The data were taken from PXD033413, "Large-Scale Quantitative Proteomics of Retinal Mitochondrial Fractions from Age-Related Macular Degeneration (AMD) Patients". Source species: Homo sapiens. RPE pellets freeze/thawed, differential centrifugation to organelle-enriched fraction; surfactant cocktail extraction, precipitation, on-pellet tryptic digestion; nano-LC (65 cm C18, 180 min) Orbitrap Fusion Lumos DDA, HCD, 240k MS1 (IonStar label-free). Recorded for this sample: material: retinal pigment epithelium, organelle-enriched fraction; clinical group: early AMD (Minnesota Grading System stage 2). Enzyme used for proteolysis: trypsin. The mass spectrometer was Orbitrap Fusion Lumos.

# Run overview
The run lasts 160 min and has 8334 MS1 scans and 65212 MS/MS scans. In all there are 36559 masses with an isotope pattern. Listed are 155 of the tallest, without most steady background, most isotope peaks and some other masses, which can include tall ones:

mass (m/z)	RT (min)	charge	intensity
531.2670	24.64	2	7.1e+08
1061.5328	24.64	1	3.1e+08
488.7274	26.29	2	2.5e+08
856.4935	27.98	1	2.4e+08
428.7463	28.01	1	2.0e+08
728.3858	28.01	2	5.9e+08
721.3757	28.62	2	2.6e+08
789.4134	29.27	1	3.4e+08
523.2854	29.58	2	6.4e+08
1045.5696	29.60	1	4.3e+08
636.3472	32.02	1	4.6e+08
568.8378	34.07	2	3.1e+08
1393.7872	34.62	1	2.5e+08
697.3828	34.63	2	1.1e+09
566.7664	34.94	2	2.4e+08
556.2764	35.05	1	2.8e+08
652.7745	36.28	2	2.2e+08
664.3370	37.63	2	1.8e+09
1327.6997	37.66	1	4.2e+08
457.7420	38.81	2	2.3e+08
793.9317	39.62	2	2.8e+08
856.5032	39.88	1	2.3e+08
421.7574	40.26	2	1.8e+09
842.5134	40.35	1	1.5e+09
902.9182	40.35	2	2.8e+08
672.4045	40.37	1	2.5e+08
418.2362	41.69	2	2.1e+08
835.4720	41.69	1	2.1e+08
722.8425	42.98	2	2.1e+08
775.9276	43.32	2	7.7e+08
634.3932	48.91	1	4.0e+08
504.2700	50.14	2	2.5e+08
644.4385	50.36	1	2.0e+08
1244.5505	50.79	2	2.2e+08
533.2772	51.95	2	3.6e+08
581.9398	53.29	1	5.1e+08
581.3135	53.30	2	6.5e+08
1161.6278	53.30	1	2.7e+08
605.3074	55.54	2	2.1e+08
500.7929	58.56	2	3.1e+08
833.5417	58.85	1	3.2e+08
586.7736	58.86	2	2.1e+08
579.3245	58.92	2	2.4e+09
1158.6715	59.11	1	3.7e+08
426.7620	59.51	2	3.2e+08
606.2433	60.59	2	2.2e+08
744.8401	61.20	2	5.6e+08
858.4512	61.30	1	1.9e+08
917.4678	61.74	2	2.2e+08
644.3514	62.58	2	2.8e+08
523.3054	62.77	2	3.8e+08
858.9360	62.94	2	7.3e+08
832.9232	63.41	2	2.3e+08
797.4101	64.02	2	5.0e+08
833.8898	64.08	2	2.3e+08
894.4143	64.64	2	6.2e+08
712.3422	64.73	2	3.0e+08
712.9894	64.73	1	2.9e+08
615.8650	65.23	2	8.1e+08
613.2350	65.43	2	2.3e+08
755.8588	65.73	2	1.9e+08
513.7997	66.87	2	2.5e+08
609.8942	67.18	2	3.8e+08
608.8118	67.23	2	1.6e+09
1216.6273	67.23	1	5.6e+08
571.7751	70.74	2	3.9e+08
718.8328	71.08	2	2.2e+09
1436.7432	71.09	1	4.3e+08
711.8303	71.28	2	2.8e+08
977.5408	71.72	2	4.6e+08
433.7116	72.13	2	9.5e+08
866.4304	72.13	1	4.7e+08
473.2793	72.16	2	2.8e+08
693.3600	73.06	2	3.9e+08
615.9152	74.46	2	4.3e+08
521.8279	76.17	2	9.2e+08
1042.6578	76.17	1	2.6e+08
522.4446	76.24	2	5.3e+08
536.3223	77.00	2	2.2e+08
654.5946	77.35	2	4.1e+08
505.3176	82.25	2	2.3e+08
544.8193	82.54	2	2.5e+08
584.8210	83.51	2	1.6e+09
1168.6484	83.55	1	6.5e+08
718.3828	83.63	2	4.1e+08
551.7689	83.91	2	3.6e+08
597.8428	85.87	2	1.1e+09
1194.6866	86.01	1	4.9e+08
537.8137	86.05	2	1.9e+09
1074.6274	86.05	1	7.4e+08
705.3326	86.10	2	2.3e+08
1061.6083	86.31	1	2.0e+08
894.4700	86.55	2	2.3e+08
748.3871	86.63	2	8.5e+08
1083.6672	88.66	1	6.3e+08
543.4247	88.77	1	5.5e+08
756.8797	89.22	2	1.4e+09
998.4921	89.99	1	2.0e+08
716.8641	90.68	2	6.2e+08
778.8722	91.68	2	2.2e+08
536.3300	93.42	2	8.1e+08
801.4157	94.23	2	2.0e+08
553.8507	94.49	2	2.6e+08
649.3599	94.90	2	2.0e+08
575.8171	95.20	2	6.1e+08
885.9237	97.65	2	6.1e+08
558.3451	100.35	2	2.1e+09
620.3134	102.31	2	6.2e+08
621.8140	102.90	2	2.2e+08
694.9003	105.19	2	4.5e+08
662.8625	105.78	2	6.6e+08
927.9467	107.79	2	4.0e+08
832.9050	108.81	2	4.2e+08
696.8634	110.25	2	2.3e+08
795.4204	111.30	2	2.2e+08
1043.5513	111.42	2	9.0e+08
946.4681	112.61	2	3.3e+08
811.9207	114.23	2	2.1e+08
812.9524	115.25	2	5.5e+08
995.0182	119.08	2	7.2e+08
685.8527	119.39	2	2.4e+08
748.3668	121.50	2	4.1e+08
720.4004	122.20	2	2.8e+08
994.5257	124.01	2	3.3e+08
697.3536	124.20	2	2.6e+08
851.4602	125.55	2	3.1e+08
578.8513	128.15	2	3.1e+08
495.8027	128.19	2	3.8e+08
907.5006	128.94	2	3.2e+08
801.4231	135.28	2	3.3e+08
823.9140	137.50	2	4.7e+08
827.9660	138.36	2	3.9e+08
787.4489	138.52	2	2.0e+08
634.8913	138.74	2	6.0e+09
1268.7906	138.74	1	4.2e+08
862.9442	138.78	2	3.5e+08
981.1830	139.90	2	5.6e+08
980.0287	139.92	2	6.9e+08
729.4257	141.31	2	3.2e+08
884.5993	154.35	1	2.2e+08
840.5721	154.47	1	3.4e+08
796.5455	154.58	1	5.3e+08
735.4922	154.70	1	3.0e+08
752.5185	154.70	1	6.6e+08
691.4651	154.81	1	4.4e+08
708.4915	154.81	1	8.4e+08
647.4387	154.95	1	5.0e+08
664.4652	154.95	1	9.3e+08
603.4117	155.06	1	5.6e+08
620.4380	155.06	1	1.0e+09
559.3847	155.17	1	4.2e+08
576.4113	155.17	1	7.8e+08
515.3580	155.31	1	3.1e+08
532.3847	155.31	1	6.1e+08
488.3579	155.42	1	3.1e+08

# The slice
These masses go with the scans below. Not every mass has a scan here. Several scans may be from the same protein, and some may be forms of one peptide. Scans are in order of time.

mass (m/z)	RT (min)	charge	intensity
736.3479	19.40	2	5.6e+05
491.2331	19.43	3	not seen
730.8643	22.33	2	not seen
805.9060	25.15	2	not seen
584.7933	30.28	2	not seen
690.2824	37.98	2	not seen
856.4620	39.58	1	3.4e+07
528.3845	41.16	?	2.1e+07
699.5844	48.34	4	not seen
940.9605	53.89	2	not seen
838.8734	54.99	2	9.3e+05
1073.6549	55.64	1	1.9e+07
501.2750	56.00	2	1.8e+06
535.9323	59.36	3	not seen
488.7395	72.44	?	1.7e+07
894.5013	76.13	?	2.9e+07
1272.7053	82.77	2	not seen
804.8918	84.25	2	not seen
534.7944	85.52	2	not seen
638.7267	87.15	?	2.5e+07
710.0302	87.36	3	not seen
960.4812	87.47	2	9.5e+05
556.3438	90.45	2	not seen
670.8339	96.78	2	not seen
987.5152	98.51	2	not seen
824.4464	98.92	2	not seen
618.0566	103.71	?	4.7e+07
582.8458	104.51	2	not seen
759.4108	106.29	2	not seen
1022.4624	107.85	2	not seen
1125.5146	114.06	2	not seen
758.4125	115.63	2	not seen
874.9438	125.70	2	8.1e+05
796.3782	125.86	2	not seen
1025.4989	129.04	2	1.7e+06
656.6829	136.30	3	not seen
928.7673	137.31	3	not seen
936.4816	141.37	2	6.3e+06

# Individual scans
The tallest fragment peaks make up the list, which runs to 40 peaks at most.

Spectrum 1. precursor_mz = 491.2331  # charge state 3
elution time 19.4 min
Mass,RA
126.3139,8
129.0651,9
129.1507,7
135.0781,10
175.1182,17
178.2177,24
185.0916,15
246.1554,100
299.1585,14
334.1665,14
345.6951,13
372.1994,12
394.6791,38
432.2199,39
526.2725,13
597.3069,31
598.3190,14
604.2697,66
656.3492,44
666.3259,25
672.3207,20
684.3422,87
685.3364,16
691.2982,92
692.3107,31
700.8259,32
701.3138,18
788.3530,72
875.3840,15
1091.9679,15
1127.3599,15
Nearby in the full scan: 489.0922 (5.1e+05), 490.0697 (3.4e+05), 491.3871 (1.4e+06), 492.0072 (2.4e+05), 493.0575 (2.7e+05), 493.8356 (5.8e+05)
Fragment matches: 175.1182 = y1 +R, 246.1554 = y2 +A, 432.2199 = y4 +AD, 604.2697 = y6 +GD, 691.2982 = y7 +S, 788.3530 = y8 +P, 394.6791 = y8++, 875.3840 = y9 +S, 672.3207 = y13++, 700.8259 = y14++ +G, 129.0651 = b2 +AG, 372.1994 = b4 +SR, 597.3069 = b6 +PQ, 299.1585 = b6++, 684.3422 = b7 +S, 692.3107 = y14-NH3++, 666.3259 = b7-H2O, 656.3492 = a7, 185.0916 = internal SP
Possible identities:
#1 AGSRPQSPSGDADAR	very high, 99%

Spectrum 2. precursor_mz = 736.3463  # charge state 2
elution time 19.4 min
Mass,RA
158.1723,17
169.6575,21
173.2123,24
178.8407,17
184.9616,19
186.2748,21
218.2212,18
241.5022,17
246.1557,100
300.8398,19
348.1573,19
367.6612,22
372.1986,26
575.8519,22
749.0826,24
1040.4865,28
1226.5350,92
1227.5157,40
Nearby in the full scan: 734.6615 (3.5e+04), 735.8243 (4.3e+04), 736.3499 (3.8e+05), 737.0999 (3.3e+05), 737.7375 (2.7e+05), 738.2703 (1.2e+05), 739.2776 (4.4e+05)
Fragment matches: 246.1557 = y2 +AR, 372.1986 = b4, 1040.4865 = b11, 1226.5350 = b13 +AD
Possible identities:
#1 AGSRPQSPSGDADAR	low, 60%
#2 other	low, 40%

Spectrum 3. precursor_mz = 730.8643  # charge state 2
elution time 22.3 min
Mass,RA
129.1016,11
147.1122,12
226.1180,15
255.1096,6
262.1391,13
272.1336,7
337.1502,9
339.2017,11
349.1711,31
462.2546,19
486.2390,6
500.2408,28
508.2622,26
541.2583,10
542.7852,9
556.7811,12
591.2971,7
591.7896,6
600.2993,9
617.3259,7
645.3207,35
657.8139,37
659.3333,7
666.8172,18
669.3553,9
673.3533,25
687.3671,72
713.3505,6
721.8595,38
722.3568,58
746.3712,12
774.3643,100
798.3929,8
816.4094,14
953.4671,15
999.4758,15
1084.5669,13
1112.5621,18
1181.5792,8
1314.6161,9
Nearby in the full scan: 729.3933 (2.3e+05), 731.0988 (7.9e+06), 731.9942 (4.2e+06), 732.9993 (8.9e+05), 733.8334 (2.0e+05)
Fragment matches: 147.1122 = y1 +K, 262.1391 = y2 +D, 349.1711 = y3 +S, 462.2546 = y4 +L, 687.3671 = y6 +PQ, 816.4094 = y7 +E, 953.4671 = y8 +H, 673.3533 = y11++ +RVH, 272.1336 = b2 +DR, 508.2622 = b4 +VH, 645.3207 = b5 +H, 774.3643 = b6 +E, 999.4758 = b8 +PQ, 500.2408 = b8++, 1112.5621 = b9 +L, 556.7811 = b9++, 600.2993 = b10++ +S, 1314.6161 = b11 +D, 657.8139 = b11++, 129.1016 = y1-H2O, 669.3553 = y6-H2O, 798.3929 = y7-H2O, 255.1096 = b2-NH3, 1181.5792 = b10-H2O, 591.2971 = b10-H2O++, 591.7896 = b10-NH3++, 617.3259 = a5, 746.3712 = a6, 1084.5669 = a9, 721.8595 = parent-H2O++, 722.3568 = parent-NH3++, 226.1180 = internal PQ, 339.2017 = internal PQL, 541.2583 = internal PQLSD
Possible identities:
#1 DRVHHEPQLSDK	very high, 99%

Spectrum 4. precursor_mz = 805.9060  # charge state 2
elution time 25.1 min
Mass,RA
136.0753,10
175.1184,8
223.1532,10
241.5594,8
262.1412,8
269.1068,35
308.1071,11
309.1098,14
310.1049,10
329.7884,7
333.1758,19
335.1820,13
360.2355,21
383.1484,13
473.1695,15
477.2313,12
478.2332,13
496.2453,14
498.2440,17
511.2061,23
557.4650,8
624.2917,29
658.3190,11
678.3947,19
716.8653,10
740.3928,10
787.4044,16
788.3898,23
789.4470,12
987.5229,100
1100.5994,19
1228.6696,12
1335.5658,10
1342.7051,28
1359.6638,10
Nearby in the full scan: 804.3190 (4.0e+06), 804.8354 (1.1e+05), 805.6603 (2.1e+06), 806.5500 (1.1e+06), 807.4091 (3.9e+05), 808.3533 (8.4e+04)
Fragment matches: 175.1184 = y1 +R, 360.2355 = y3 +GK, 987.5229 = y9, 1100.5994 = y10 +I, 1228.6696 = y11 +Q, 1342.7051 = y12 +N, 740.3928 = y13++ +H, 269.1068 = b2 +MH, 383.1484 = b3 +N, 511.2061 = b4 +Q, 624.2917 = b5 +I
Possible identities:
#1 MHNQIPQVTSDGKR	very high, 99%

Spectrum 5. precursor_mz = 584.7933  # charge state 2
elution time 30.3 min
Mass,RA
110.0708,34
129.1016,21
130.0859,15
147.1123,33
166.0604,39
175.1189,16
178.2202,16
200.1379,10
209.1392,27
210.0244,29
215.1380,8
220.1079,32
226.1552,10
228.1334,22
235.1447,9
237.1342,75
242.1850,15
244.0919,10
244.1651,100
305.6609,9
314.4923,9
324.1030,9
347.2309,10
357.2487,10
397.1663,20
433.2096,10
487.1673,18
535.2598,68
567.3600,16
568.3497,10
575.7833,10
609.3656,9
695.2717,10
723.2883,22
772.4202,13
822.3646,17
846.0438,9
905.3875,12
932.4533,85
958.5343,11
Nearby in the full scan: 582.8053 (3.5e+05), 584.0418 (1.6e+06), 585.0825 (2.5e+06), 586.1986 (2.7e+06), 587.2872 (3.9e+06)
Fragment matches: 147.1123 = y1 +K, 347.2309 = y3 +TV, 609.3656 = y5 +YV, 772.4202 = y6 +Y, 932.4533 = y7 +C[Carbamidomethyl], 535.2598 = y8++ +H, 237.1342 = b2 +VH, 397.1663 = b3 +C[Carbamidomethyl], 723.2883 = b5 +YY, 822.3646 = b6 +V, 129.1016 = y1-H2O, 130.0859 = y1-NH3, 215.1380 = y4-NH3++, 905.3875 = b7-H2O, 209.1392 = a2, 575.7833 = parent-H2O++, 324.1030 = internal C[Carbamidomethyl]Y, 487.1673 = internal C[Carbamidomethyl]YY, 110.0708 = Imm-H
Possible identities:
#1 VHC[Carbamidomethyl]YYVTVK	very high, 99%

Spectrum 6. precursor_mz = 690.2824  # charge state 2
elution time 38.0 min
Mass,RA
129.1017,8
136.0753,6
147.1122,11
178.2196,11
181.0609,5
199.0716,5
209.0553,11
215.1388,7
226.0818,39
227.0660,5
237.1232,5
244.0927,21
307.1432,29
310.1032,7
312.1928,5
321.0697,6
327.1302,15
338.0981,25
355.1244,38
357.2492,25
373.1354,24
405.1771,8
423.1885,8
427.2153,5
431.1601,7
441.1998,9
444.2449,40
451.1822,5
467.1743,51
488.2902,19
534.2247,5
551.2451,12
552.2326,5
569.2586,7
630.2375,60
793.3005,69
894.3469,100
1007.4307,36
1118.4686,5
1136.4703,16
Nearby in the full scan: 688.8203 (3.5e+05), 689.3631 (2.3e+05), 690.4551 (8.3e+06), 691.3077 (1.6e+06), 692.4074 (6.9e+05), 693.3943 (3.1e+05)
Fragment matches: 147.1122 = y1 +K, 307.1432 = y2 +C[Carbamidomethyl], 467.1743 = y3 +C[Carbamidomethyl], 630.2375 = y4 +Y, 793.3005 = y5 +Y, 894.3469 = y6 +T, 1007.4307 = y7 +L, 1136.4703 = y8 +E, 244.0927 = b2 +EN, 373.1354 = b3 +E, 129.1017 = y1-H2O, 1118.4686 = y8-H2O, 226.0818 = b2-H2O, 227.0660 = b2-NH3, 355.1244 = b3-H2O, 569.2586 = b5-H2O, 215.1388 = internal LT, 321.0697 = internal C[Carbamidomethyl]C[Carbamidomethyl], 136.0753 = Imm-Y
Possible identities:
#1 ENELTYYC[Carbamidomethyl]C[Carbamidomethyl]K	very high, 99%

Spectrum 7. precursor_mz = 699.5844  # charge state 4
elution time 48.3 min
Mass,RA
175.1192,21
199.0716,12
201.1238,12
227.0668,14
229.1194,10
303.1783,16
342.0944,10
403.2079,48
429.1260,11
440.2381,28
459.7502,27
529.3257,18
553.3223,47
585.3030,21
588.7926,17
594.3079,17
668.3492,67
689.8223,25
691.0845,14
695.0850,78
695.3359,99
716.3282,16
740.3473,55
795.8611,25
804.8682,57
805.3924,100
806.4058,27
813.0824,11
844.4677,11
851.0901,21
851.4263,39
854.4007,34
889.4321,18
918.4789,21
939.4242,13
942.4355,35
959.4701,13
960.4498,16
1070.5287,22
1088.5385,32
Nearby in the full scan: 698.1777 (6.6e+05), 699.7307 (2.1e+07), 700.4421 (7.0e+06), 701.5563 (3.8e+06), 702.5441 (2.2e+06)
Fragment matches: 175.1192 = y1 +R, 303.1783 = y2 +Q, 440.2381 = y3 +H, 553.3223 = y4 +L, 668.3492 = y5 +D, 403.2079 = y6++ +H, 459.7502 = y7++ +I, 588.7926 = y9++ +EE, 689.8223 = y11++ +SD, 740.3473 = y12++ +T, 804.8682 = y13++ +E, 854.4007 = y14++ +V, 851.0901 = y21+++, 889.4321 = y22+++ +D, 716.3282 = b6, 960.4498 = b8 +PF, 1088.5385 = b9 +K, 594.3079 = b10++ +V, 939.4242 = b16++, 795.8611 = y13-H2O++, 227.0668 = b2-H2O, 342.0944 = b3-H2O, 429.1260 = b4-H2O, 942.4355 = b8-H2O, 1070.5287 = b9-H2O, 585.3030 = b10-H2O++, 695.0850 = parent-H2O++++, 695.3359 = parent-NH3++++, 201.1238 = internal SI, 229.1194 = internal VE, 529.3257 = internal RPFK, 851.4263 = y21+++ M+1
Possible identities:
#1 EDDSIRPFKVETSDEEIHDLHQR	very high, 99%

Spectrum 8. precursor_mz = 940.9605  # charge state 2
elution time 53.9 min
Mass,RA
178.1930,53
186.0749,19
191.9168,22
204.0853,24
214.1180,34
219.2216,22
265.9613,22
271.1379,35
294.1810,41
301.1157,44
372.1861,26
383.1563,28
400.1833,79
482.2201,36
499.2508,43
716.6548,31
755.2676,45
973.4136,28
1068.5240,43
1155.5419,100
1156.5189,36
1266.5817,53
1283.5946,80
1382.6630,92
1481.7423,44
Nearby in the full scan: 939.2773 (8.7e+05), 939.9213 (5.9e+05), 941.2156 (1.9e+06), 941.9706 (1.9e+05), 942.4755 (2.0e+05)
Fragment matches: 294.1810 = y2 +FK, 1068.5240 = y9, 1155.5419 = y10 +S, 1283.5946 = y11 +Q, 1382.6630 = y12 +V, 1481.7423 = y13 +V, 214.1180 = b2 +VN, 271.1379 = b3 +G, 400.1833 = b4 +E, 499.2508 = b5 +V, 1266.5817 = y11-NH3, 383.1563 = b4-NH3, 482.2201 = b5-NH3, 372.1861 = a4, 301.1157 = internal NGE
Possible identities:
#1 VNGEVVQSSNTNQMVFK	very high, 99%

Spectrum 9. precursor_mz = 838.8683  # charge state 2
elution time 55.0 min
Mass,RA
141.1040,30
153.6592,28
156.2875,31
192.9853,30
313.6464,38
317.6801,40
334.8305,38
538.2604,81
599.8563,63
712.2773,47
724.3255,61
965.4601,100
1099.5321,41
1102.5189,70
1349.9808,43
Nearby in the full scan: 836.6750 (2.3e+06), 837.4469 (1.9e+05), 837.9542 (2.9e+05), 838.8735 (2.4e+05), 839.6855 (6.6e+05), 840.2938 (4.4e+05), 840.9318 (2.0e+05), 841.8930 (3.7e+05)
Fragment matches: 538.2604 = y4, 724.3255 = y6 +AD, 965.4601 = y8 +QL, 1102.5189 = y9 +H, 712.2773 = b6
Possible identities:
#1 GELDC[Carbamidomethyl]HQLADSFRE	high, 90%

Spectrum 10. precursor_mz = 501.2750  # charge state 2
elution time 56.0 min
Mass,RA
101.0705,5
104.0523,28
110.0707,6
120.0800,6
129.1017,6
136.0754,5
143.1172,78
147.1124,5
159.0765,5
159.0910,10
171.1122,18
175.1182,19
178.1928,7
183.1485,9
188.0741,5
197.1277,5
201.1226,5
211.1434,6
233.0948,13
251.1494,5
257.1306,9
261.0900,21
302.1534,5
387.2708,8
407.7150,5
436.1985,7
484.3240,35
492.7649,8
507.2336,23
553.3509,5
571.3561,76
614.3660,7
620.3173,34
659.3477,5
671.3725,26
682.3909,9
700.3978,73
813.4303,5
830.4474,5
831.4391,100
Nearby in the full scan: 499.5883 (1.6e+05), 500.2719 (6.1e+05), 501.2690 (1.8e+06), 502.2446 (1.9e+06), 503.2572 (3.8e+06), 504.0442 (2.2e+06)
Fragment matches: 175.1182 = y1 +R, 387.2708 = y3 +IV, 484.3240 = y4 +P, 571.3561 = y5 +S, 700.3978 = y6 +E, 831.4391 = y7 +M, 171.1122 = b2 +GI, 302.1534 = b3 +M, 553.3509 = y5-H2O, 682.3909 = y6-H2O, 813.4303 = y7-H2O, 143.1172 = a2, 492.7649 = parent-NH3++, 183.1485 = internal PI-CO, 211.1434 = internal PI, 233.0948 = internal ME-CO, 261.0900 = internal ME, 104.0523 = Imm-M
Possible identities:
#1 GIMESPIVR	very high, 99%
Another precursor seems to contribute: KVDLSQPLIATC[Carbamidomethyl]R (3+, m/z 500.94): 436.1985 = y3, 507.2336 = y4, 620.3173 = y5, 671.3725 = b6

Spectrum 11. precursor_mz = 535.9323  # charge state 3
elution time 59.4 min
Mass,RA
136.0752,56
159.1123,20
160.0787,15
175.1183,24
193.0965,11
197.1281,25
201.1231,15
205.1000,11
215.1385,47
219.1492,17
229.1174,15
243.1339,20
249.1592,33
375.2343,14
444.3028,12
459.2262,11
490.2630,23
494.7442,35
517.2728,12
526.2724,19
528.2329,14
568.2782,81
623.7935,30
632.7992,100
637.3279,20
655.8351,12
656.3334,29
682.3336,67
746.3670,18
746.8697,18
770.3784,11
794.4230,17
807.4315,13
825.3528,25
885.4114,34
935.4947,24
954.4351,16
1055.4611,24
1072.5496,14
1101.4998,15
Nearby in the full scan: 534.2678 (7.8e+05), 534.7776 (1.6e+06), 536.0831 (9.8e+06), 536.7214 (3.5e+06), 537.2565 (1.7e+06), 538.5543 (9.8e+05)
Fragment matches: 175.1183 = y1 +R, 444.3028 = y3 +RL, 459.2262 = y7++, 494.7442 = y8++ +A, 568.2782 = y9++ +F, 632.7992 = y10++ +E, 682.3336 = y11++ +V, 243.1339 = b2 +EL, 623.7935 = y10-H2O++, 215.1385 = a2, 201.1231 = internal VE-CO, 229.1174 = internal VE
Possible identities:
#1 ELVEFAQDDDRLR	very high, 99%

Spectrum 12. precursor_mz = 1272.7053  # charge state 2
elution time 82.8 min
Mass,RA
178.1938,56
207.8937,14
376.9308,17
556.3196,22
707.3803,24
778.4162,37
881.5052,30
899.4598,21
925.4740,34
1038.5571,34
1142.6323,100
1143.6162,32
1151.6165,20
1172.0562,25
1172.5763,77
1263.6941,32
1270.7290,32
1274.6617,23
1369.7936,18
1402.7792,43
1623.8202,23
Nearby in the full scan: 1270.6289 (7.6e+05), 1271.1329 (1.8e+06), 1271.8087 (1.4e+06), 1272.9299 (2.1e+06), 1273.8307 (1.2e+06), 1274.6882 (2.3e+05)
Fragment matches: 707.3803 = y7, 1142.6323 = y11, 1270.7290 = y12 +K, 1369.7936 = y13 +V, 778.4162 = b7, 925.4740 = b8 +F, 1038.5571 = b9 +I, 1402.7792 = b12 +HVK, 1263.6941 = parent-H2O++
Possible identities:
#1 IEGLDIHFIHVKPPQLPAGHTPK	high, 90%

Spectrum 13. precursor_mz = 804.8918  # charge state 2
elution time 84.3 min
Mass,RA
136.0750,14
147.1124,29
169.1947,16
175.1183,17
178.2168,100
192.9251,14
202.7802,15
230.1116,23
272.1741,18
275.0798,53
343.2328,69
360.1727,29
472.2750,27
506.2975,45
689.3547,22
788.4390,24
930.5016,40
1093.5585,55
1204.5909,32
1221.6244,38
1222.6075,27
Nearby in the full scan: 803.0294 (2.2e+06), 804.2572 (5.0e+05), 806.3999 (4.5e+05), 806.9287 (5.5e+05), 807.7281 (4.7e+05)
Fragment matches: 175.1183 = y1 +R, 689.3547 = y6, 930.5016 = y8 +LQ, 1093.5585 = y9 +Y, 1221.6244 = y10 +Q, 275.0798 = b3 +C[Carbamidomethyl]GG, 1204.5909 = y10-NH3, 136.0750 = Imm-Y
Possible identities:
#1 C[Carbamidomethyl]GGIQYLQNAIESR	high, 90%

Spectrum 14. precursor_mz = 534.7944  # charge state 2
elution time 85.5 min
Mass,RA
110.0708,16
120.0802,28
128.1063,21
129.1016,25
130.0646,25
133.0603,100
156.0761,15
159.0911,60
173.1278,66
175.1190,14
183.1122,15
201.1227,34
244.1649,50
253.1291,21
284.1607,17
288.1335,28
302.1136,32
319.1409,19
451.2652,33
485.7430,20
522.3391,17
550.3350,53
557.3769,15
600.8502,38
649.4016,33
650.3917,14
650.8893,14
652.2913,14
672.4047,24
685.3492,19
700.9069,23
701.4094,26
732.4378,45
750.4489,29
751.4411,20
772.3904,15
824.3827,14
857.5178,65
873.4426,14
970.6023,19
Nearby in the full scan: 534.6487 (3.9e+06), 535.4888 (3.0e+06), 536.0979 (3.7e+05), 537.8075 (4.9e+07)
Fragment matches: 133.0603 = y1 +N, 319.1409 = y2 +W, 201.1227 = b2 +LS, 451.2652 = b4 +IH, 550.3350 = b5 +V, 649.4016 = b6 +V, 750.4489 = b7 +T, 302.1136 = y2-NH3, 183.1122 = b2-H2O, 732.4378 = b7-H2O, 173.1278 = a2, 522.3391 = a5, 288.1335 = internal TW, 110.0708 = Imm-H, 159.0911 = Imm-W
Possible identities:
#1 LSIHVVTWN	very high, 99%

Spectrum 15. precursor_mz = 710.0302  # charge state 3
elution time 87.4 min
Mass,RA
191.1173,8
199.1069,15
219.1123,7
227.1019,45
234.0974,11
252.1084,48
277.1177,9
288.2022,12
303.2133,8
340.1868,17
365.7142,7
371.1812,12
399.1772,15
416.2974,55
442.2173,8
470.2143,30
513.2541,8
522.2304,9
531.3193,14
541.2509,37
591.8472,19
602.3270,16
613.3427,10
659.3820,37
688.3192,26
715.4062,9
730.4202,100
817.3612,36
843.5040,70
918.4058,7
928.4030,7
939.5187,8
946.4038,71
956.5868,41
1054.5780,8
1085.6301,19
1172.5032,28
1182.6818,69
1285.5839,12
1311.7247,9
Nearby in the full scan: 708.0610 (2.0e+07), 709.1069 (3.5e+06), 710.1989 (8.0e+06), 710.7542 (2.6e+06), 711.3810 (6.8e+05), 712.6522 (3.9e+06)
Fragment matches: 303.2133 = y2 +RK, 416.2974 = y3 +I, 531.3193 = y4 +D, 659.3820 = y5 +Q, 730.4202 = y6 +A, 365.7142 = y6++, 843.5040 = y7 +L, 956.5868 = y8 +L, 1085.6301 = y9 +E, 1182.6818 = y10 +P, 591.8472 = y10++, 1311.7247 = y11 +E, 252.1084 = b3 +GGH, 399.1772 = b4 +F, 470.2143 = b5 +A, 541.2509 = b6 +A, 688.3192 = b7 +F, 817.3612 = b8 +E, 946.4038 = b9 +E, 522.2304 = b10++ +P, 1172.5032 = b11 +E, 1285.5839 = b12 +L, 234.0974 = b3-H2O, 371.1812 = a4, 442.2173 = a5, 513.2541 = a6, 918.4058 = a9, 191.1173 = internal FA-CO, 199.1069 = internal EP-CO, 219.1123 = internal FA, 227.1019 = internal EP, 277.1177 = internal FE, 340.1868 = internal PEL
Possible identities:
#1 GGHFAAFEEPELLAQDIRK	very high, 99%

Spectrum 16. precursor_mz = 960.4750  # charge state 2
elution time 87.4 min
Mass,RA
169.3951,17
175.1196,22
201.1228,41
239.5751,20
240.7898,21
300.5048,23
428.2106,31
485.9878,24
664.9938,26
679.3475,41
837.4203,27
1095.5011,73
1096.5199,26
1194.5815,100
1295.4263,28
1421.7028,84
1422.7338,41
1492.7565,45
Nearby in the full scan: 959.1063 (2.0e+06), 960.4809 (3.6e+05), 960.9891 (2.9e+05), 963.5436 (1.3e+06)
Fragment matches: 175.1196 = y1 +R, 679.3475 = y5, 1095.5011 = y9, 1194.5815 = y10 +V, 1421.7028 = y13 +GGI, 1492.7565 = y14 +A, 428.2106 = b4, 837.4203 = y16-H2O++, 201.1228 = a2
Possible identities:
#1 DIQAAGGIVTAEDLNNYR	high, 90%

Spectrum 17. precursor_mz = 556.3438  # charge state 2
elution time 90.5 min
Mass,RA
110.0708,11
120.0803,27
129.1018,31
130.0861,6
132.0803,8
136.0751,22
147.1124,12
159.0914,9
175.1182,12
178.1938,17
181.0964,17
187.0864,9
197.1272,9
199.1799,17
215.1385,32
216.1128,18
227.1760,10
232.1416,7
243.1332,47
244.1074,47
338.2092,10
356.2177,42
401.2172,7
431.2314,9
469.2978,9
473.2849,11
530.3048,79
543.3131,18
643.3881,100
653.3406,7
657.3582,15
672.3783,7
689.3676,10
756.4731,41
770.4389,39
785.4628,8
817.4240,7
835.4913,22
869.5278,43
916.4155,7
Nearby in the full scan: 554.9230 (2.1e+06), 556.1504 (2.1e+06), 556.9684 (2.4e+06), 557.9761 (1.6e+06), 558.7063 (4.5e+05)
Fragment matches: 175.1182 = y1 +R, 473.2849 = y5, 530.3048 = y6 +G, 643.3881 = y7 +I, 756.4731 = y8 +I, 243.1332 = b2 +EL, 356.2177 = b3 +L, 469.2978 = b4 +I, 338.2092 = b3-H2O, 215.1385 = a2, 199.1799 = internal LL-CO, 227.1760 = internal LL
Possible identities:
#1 ELLIIGGVAAR	very high, 99%

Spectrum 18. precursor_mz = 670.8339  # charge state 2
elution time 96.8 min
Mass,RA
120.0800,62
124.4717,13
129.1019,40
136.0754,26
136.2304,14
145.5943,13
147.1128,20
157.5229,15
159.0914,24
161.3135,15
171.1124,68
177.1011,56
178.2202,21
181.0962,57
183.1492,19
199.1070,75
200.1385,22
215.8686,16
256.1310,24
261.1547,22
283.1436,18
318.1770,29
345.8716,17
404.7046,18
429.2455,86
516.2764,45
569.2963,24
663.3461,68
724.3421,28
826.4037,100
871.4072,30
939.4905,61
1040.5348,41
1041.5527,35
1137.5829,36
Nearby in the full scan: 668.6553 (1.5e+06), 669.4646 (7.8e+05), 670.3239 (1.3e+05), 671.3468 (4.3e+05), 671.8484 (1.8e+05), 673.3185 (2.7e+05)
Fragment matches: 147.1128 = y1 +K, 261.1547 = y2 +N, 318.1770 = y3 +G, 724.3421 = y6 +GYW, 871.4072 = y7 +F, 199.1070 = b2 +TP, 129.1019 = y1-H2O, 181.0962 = b2-H2O, 171.1124 = a2, 256.1310 = internal PTG, 120.0800 = Imm-F, 136.0754 = Imm-Y, 159.0914 = Imm-W
Possible identities:
#1 TPTGLFGYWGNK	very high, 99%

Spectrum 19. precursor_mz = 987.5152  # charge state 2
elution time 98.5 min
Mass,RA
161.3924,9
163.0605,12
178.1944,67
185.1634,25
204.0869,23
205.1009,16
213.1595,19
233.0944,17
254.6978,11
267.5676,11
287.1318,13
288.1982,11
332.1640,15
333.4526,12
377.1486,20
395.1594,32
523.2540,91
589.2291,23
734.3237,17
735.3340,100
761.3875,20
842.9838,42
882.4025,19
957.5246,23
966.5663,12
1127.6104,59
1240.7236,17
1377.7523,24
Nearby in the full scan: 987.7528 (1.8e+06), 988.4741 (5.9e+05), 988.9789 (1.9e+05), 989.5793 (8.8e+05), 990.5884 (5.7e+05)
Fragment matches: 761.3875 = y6, 1127.6104 = y10, 1377.7523 = y12 +HI, 842.9838 = y15++ +PPI, 734.3237 = b6
Possible identities:
#1 EC[Carbamidomethyl]PPIHIGLPVPTYPQR	high, 90%

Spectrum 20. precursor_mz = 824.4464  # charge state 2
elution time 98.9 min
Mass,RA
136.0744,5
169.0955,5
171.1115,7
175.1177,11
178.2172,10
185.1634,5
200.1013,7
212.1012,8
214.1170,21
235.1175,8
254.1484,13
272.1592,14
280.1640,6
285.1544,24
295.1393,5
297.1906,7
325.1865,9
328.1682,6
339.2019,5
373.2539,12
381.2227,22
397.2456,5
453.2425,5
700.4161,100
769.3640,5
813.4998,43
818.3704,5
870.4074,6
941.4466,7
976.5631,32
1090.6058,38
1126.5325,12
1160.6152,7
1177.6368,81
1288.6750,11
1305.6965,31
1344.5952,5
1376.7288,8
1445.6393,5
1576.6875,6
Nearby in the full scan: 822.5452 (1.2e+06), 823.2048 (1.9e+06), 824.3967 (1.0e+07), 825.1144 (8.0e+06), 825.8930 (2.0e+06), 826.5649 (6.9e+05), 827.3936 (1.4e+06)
Fragment matches: 175.1177 = y1 +R, 373.2539 = y3 +VV, 700.4161 = y6 +PMV, 813.4998 = y7 +L, 976.5631 = y8 +Y, 1090.6058 = y9 +N, 1177.6368 = y10 +S, 1305.6965 = y11 +Q, 1376.7288 = y12 +A, 171.1115 = b2 +LG, 272.1592 = b3 +T, 1160.6152 = y10-NH3, 1288.6750 = y11-NH3, 254.1484 = b3-H2O, 325.1865 = b4-H2O, 453.2425 = b5-H2O, 818.3704 = b8-NH3, 200.1013 = internal AQ, 328.1682 = internal PMV, 136.0744 = Imm-Y
Possible identities:
#1 LGTAQSNYLPMVVVR	very high, 99%
Another precursor seems to contribute: VNAVNPTVVMTSMGQATWSDPHK (3+, m/z 824.07): 214.1170 = b2, 285.1544 = b3, 381.2227 = y3, 769.3640 = y6, 870.4074 = y7, 941.4466 = y8, 1126.5325 = y10, 1344.5952 = y12, 1445.6393 = y13, 1576.6875 = y14

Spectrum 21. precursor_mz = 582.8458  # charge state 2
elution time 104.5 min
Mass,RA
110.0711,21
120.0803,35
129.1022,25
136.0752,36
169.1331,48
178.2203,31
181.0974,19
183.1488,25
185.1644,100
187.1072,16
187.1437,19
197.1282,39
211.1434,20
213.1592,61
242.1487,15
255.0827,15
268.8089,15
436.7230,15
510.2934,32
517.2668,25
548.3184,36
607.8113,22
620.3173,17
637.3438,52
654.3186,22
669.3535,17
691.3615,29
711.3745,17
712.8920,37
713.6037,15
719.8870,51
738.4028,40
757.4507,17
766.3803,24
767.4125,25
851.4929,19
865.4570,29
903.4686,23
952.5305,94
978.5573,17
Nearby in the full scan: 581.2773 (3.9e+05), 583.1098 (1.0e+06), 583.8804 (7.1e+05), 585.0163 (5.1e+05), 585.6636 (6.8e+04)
Fragment matches: 510.2934 = y4, 738.4028 = y6 +DI, 851.4929 = y7 +L, 952.5305 = y8 +T, 213.1592 = b2 +VL, 129.1022 = y1-H2O, 185.1644 = a2, 136.0752 = Imm-Y
Possible identities:
#1 VLTLDIYLSK	high, 90%

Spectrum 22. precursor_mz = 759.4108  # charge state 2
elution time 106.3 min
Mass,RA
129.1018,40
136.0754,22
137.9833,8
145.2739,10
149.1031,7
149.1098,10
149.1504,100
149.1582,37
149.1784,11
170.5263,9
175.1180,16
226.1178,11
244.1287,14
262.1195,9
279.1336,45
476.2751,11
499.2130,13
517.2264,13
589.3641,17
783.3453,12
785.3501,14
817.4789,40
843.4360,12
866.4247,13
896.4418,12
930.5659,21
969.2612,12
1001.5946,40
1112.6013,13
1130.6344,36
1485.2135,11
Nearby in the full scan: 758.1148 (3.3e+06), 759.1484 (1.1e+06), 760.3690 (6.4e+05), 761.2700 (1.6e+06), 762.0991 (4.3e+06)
Fragment matches: 175.1180 = y1 +R, 817.4789 = y7, 930.5659 = y8 +L, 1001.5946 = y9 +A, 244.1287 = b2 +KD, 226.1178 = b2-H2O
Possible identities:
#1 KDWSALSSLARQR	high, 90%

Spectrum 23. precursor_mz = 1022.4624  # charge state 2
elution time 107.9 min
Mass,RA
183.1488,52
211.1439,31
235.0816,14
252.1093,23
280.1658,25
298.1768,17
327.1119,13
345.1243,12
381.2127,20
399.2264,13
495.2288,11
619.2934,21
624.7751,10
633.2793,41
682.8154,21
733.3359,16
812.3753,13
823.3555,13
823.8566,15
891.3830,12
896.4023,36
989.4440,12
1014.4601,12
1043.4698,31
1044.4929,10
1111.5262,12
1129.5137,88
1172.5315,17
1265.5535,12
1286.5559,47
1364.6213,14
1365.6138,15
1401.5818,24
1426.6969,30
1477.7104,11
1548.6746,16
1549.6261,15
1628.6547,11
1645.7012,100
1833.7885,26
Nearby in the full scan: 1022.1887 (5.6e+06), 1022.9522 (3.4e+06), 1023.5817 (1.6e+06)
Fragment matches: 619.2934 = y5, 733.3359 = y6 +N, 896.4023 = y7 +Y, 1043.4698 = y8 +F, 1286.5559 = y10 +NE, 1401.5818 = y11 +D, 1645.7012 = y13 +PF, 823.3555 = y13++, 1833.7885 = y15 +ST, 211.1439 = b2 +PL, 298.1768 = b3 +S, 399.2264 = b4 +T, 1628.6547 = y13-NH3, 280.1658 = b3-H2O, 381.2127 = b4-H2O, 183.1488 = a2, 823.8566 = y13++ M+1
Possible identities:
#1 PLSTPFDNEFYNGLC[Carbamidomethyl]NR	very high, 99%

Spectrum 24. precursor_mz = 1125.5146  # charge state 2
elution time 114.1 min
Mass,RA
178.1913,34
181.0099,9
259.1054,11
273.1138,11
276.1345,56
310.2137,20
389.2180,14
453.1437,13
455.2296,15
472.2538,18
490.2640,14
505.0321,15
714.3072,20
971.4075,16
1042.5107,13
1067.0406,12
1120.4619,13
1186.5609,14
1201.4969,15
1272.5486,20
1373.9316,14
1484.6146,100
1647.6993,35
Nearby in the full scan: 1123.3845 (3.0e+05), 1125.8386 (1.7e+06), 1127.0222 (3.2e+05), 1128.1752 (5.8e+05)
Fragment matches: 714.3072 = y6, 971.4075 = y9 +GEA, 1201.4969 = y11 +TE, 1272.5486 = y12 +A, 1484.6146 = y14 +PD, 1647.6993 = y15 +Y, 276.1345 = b2 +FQ, 389.2180 = b3 +L, 490.2640 = b4 +T, 259.1054 = b2-NH3, 472.2538 = b4-H2O
Possible identities:
#1 FQLTLYPDATEGEAYADMSK	high, 90%

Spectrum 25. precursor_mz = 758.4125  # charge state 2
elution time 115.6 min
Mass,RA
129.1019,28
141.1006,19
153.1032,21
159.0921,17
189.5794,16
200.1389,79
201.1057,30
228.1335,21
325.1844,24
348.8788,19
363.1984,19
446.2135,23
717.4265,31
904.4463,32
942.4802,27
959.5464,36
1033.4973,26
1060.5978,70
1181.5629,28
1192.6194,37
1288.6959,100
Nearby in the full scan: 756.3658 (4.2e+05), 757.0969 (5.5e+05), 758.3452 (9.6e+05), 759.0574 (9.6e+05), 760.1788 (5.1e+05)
Fragment matches: 363.1984 = y3 +STR, 717.4265 = y6 +LLQ, 959.5464 = y8 +LE, 1060.5978 = y9 +T, 1288.6959 = y11 +PM, 228.1335 = b2 +NI, 325.1844 = b3 +P, 200.1389 = a2
Possible identities:
#1 NIPMTLELLQSTR	very high, 99%

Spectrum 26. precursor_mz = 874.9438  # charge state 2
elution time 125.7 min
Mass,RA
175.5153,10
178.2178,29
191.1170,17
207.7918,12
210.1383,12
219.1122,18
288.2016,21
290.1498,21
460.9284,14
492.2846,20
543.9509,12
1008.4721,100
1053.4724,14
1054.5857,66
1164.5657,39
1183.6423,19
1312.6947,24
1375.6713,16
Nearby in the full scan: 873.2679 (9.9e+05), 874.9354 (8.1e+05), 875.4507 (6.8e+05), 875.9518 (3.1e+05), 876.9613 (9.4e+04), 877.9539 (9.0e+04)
Fragment matches: 288.2016 = y2 +IR, 1054.5857 = y9, 1183.6423 = y10 +E, 219.1122 = b2 +FA, 290.1498 = b3 +A, 191.1170 = a2
Possible identities:
#1 FAAFEEPELLAQDIR	high, 90%

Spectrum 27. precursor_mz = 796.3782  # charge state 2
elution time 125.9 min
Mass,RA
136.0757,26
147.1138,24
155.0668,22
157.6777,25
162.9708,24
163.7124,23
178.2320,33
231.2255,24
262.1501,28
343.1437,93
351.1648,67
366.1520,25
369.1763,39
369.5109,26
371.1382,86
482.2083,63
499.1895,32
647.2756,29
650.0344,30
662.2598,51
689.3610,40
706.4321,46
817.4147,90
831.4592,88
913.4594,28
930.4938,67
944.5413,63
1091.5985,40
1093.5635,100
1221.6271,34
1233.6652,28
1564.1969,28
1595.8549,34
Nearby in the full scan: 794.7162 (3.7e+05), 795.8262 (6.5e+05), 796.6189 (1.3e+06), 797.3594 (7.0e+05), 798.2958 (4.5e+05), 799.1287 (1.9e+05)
Fragment matches: 262.1501 = y2 +SR, 689.3610 = y6, 817.4147 = y7 +Q, 930.4938 = y8 +L, 1093.5635 = y9 +Y, 1221.6271 = y10 +Q, 371.1382 = b4, 499.1895 = b5 +Q, 662.2598 = b6 +Y, 913.4594 = y8-NH3, 343.1437 = a4, 136.0757 = Imm-Y
Possible identities:
#1 C[Pyro-carbamidomethyl]GGIQYLQNAIESR	very low, 35%
#2 other	moderate, 65%

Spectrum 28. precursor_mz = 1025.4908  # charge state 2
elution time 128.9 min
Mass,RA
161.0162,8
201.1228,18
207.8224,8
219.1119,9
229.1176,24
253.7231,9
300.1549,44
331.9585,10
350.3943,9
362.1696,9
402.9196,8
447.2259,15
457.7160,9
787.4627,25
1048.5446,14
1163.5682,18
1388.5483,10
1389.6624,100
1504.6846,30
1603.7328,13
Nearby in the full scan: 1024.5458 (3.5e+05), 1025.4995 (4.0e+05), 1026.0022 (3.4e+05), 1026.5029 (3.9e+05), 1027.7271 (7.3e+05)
Fragment matches: 787.4627 = y7, 1048.5446 = y9 +C[Carbamidomethyl]T, 1163.5682 = y10 +D, 1389.6624 = y12 +PE, 1504.6846 = y13 +D, 229.1176 = b2 +DL, 300.1549 = b3 +A, 447.2259 = b4 +F, 201.1228 = a2, 219.1119 = internal AF, 362.1696 = internal FVD
Possible identities:
#1 DLAFVDPEDC[Carbamidomethyl]TPLSTITR	high, 90%

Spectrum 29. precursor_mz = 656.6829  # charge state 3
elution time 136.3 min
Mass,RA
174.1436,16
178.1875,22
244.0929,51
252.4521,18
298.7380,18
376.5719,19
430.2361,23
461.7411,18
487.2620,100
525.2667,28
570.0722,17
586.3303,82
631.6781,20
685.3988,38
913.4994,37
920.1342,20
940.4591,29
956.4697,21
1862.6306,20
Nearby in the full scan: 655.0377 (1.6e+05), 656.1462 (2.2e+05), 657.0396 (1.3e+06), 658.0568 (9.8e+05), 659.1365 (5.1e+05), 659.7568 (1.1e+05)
Fragment matches: 430.2361 = y4, 487.2620 = y5 +G, 586.3303 = y6 +V, 685.3988 = y7 +V, 244.0929 = b2 +DQ, 956.4697 = b9, 525.2667 = b5-H2O
Possible identities:
#1 DQLSVLENGVDIVVGTPGR	high, 90%

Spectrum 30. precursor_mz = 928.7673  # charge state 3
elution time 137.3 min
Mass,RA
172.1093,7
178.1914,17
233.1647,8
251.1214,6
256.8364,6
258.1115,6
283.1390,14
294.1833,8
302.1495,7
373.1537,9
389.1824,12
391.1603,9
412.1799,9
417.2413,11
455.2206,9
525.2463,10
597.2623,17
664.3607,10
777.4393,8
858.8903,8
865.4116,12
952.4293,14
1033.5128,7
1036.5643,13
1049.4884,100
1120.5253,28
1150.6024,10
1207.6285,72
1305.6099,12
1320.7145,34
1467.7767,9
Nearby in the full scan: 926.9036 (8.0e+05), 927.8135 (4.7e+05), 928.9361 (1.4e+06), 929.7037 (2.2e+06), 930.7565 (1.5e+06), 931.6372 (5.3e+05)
Fragment matches: 417.2413 = y3 +LER, 865.4116 = y7, 952.4293 = y8 +S, 1049.4884 = y9 +P, 525.2463 = y9++, 1120.5253 = y10 +A, 1305.6099 = y12 +GQ, 858.8903 = y16++, 251.1214 = a2, 283.1390 = internal PGQ, 389.1824 = internal PSGF, 412.1799 = internal PGQE, 597.2623 = internal PGQEGQ
Possible identities:
#1 MFGFLGTSGGLPGQEGQAPSGFEDLER	high, 90%

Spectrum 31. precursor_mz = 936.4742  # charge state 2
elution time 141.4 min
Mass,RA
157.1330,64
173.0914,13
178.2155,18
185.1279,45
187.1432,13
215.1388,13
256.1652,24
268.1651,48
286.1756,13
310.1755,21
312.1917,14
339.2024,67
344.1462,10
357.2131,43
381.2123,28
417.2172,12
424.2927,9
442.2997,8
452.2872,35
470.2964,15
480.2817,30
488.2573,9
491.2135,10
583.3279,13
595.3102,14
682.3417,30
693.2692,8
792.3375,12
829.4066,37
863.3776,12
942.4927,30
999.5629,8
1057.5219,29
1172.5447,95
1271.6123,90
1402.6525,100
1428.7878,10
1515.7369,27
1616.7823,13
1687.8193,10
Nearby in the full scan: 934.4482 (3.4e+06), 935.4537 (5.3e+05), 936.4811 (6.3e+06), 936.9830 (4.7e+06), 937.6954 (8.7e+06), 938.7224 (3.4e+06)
Fragment matches: 310.1755 = y2 +YK, 381.2123 = y3 +A, 480.2817 = y4 +V, 595.3102 = y5 +D, 682.3417 = y6 +S, 829.4066 = y7 +F, 942.4927 = y8 +L, 1057.5219 = y9 +D, 1172.5447 = y10 +D, 1271.6123 = y11 +V, 1402.6525 = y12 +M, 1515.7369 = y13 +L, 1616.7823 = y14 +T, 1687.8193 = y15 +A, 185.1279 = b2 +AI, 256.1652 = b3 +A, 357.2131 = b4 +T, 470.2964 = b5 +L, 339.2024 = b4-H2O, 452.2872 = b5-H2O, 583.3279 = b6-H2O, 157.1330 = a2, 442.2997 = a5, 173.0914 = internal AT, 187.1432 = internal TL-CO, 215.1388 = internal TL, 268.1651 = internal IAT-H2O, 286.1756 = internal IAT, 344.1462 = internal DDL, 417.2172 = internal ATLM, 491.2135 = internal DDLF
Possible identities:
#1 AIATLMVDDLFSDVAYK	very high, 99%

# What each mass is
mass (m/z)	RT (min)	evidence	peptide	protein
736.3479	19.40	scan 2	AGSRPQSPSGDADAR (uncertain)	KBTBD11, if the peptide is right
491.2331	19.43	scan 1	AGSRPQSPSGDADAR	KBTBD11
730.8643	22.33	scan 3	DRVHHEPQLSDK	CALU
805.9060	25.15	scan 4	MHNQIPQVTSDGKR	DDX1
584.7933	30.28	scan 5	VHC[Carbamidomethyl]YYVTVK	ACOX2
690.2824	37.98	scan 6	ENELTYYC[Carbamidomethyl]C[Carbamidomethyl]K	CD59
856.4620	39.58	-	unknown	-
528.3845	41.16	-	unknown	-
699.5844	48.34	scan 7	EDDSIRPFKVETSDEEIHDLHQR	EPHX1
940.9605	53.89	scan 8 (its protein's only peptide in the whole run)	VNGEVVQSSNTNQMVFK	FAHD2B (rests on one peptide)
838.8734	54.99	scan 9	GELDC[Carbamidomethyl]HQLADSFRE	IGFBP4
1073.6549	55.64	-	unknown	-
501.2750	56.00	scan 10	GIMESPIVR	MPP2
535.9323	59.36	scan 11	ELVEFAQDDDRLR	CLINT1
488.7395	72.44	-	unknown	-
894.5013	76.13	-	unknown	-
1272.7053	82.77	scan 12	IEGLDIHFIHVKPPQLPAGHTPK	EPHX1
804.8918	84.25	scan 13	C[Carbamidomethyl]GGIQYLQNAIESR	MYO6
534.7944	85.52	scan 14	LSIHVVTWN	INPP5K
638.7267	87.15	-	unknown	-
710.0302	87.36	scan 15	GGHFAAFEEPELLAQDIRK	EPHX1
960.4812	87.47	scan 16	DIQAAGGIVTAEDLNNYR	GGT1 (or a close relative)
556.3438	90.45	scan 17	ELLIIGGVAAR	DDX1
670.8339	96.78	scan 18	TPTGLFGYWGNK	INPP5K
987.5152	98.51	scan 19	EC[Carbamidomethyl]PPIHIGLPVPTYPQR	SLC4A5
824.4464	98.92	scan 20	LGTAQSNYLPMVVVR	ACOX2
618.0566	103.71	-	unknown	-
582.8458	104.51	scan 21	VLTLDIYLSK	CRYBG1
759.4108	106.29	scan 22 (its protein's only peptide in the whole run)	KDWSALSSLARQR	LAD1 (rests on one peptide)
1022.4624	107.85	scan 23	PLSTPFDNEFYNGLC[Carbamidomethyl]NR	C9
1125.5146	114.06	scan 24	FQLTLYPDATEGEAYADMSK	VPS13C
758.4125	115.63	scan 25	NIPMTLELLQSTR	TCEA1
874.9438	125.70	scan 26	FAAFEEPELLAQDIR	EPHX1
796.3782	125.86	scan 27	C[Pyro-carbamidomethyl]GGIQYLQNAIESR (only a guess)	MYO6, if the peptide is right
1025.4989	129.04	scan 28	DLAFVDPEDC[Carbamidomethyl]TPLSTITR	CNNM3
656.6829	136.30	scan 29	DQLSVLENGVDIVVGTPGR	DDX1
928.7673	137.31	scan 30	MFGFLGTSGGLPGQEGQAPSGFEDLER	MYO7A
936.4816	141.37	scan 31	AIATLMVDDLFSDVAYK	SLC4A5

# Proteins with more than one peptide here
- Scans 4, 17 and 29: 3 peptides of ATP-dependent RNA helicase DDX1 (DDX1, Q92499). These scans cover residues 320-349 and 387-400 of its 740 residues.
- Scans 5 and 20: 2 peptides of Peroxisomal acyl-coenzyme A oxidase 2 (ACOX2, Q99424). These scans cover residues 283-297 and 545-553 of its 681 residues.
- Scans 7, 12, 15 and 26: 4 peptides of Epoxide hydrolase 1 (EPHX1, P07099). These scans cover residues 44-66, 120-142 and 429-447 of its 455 residues.
- Scans 14 and 18: 2 peptides of Inositol polyphosphate 5-phosphatase K (INPP5K, Q9BT40). These scans cover residues 14-22 and 118-129 of its 448 residues.
- Scans 19 and 31: 2 peptides of Electrogenic sodium bicarbonate cotransporter 4 (SLC4A5, Q9BY07). These scans cover residues 27-43 and 363-379 of its 1137 residues.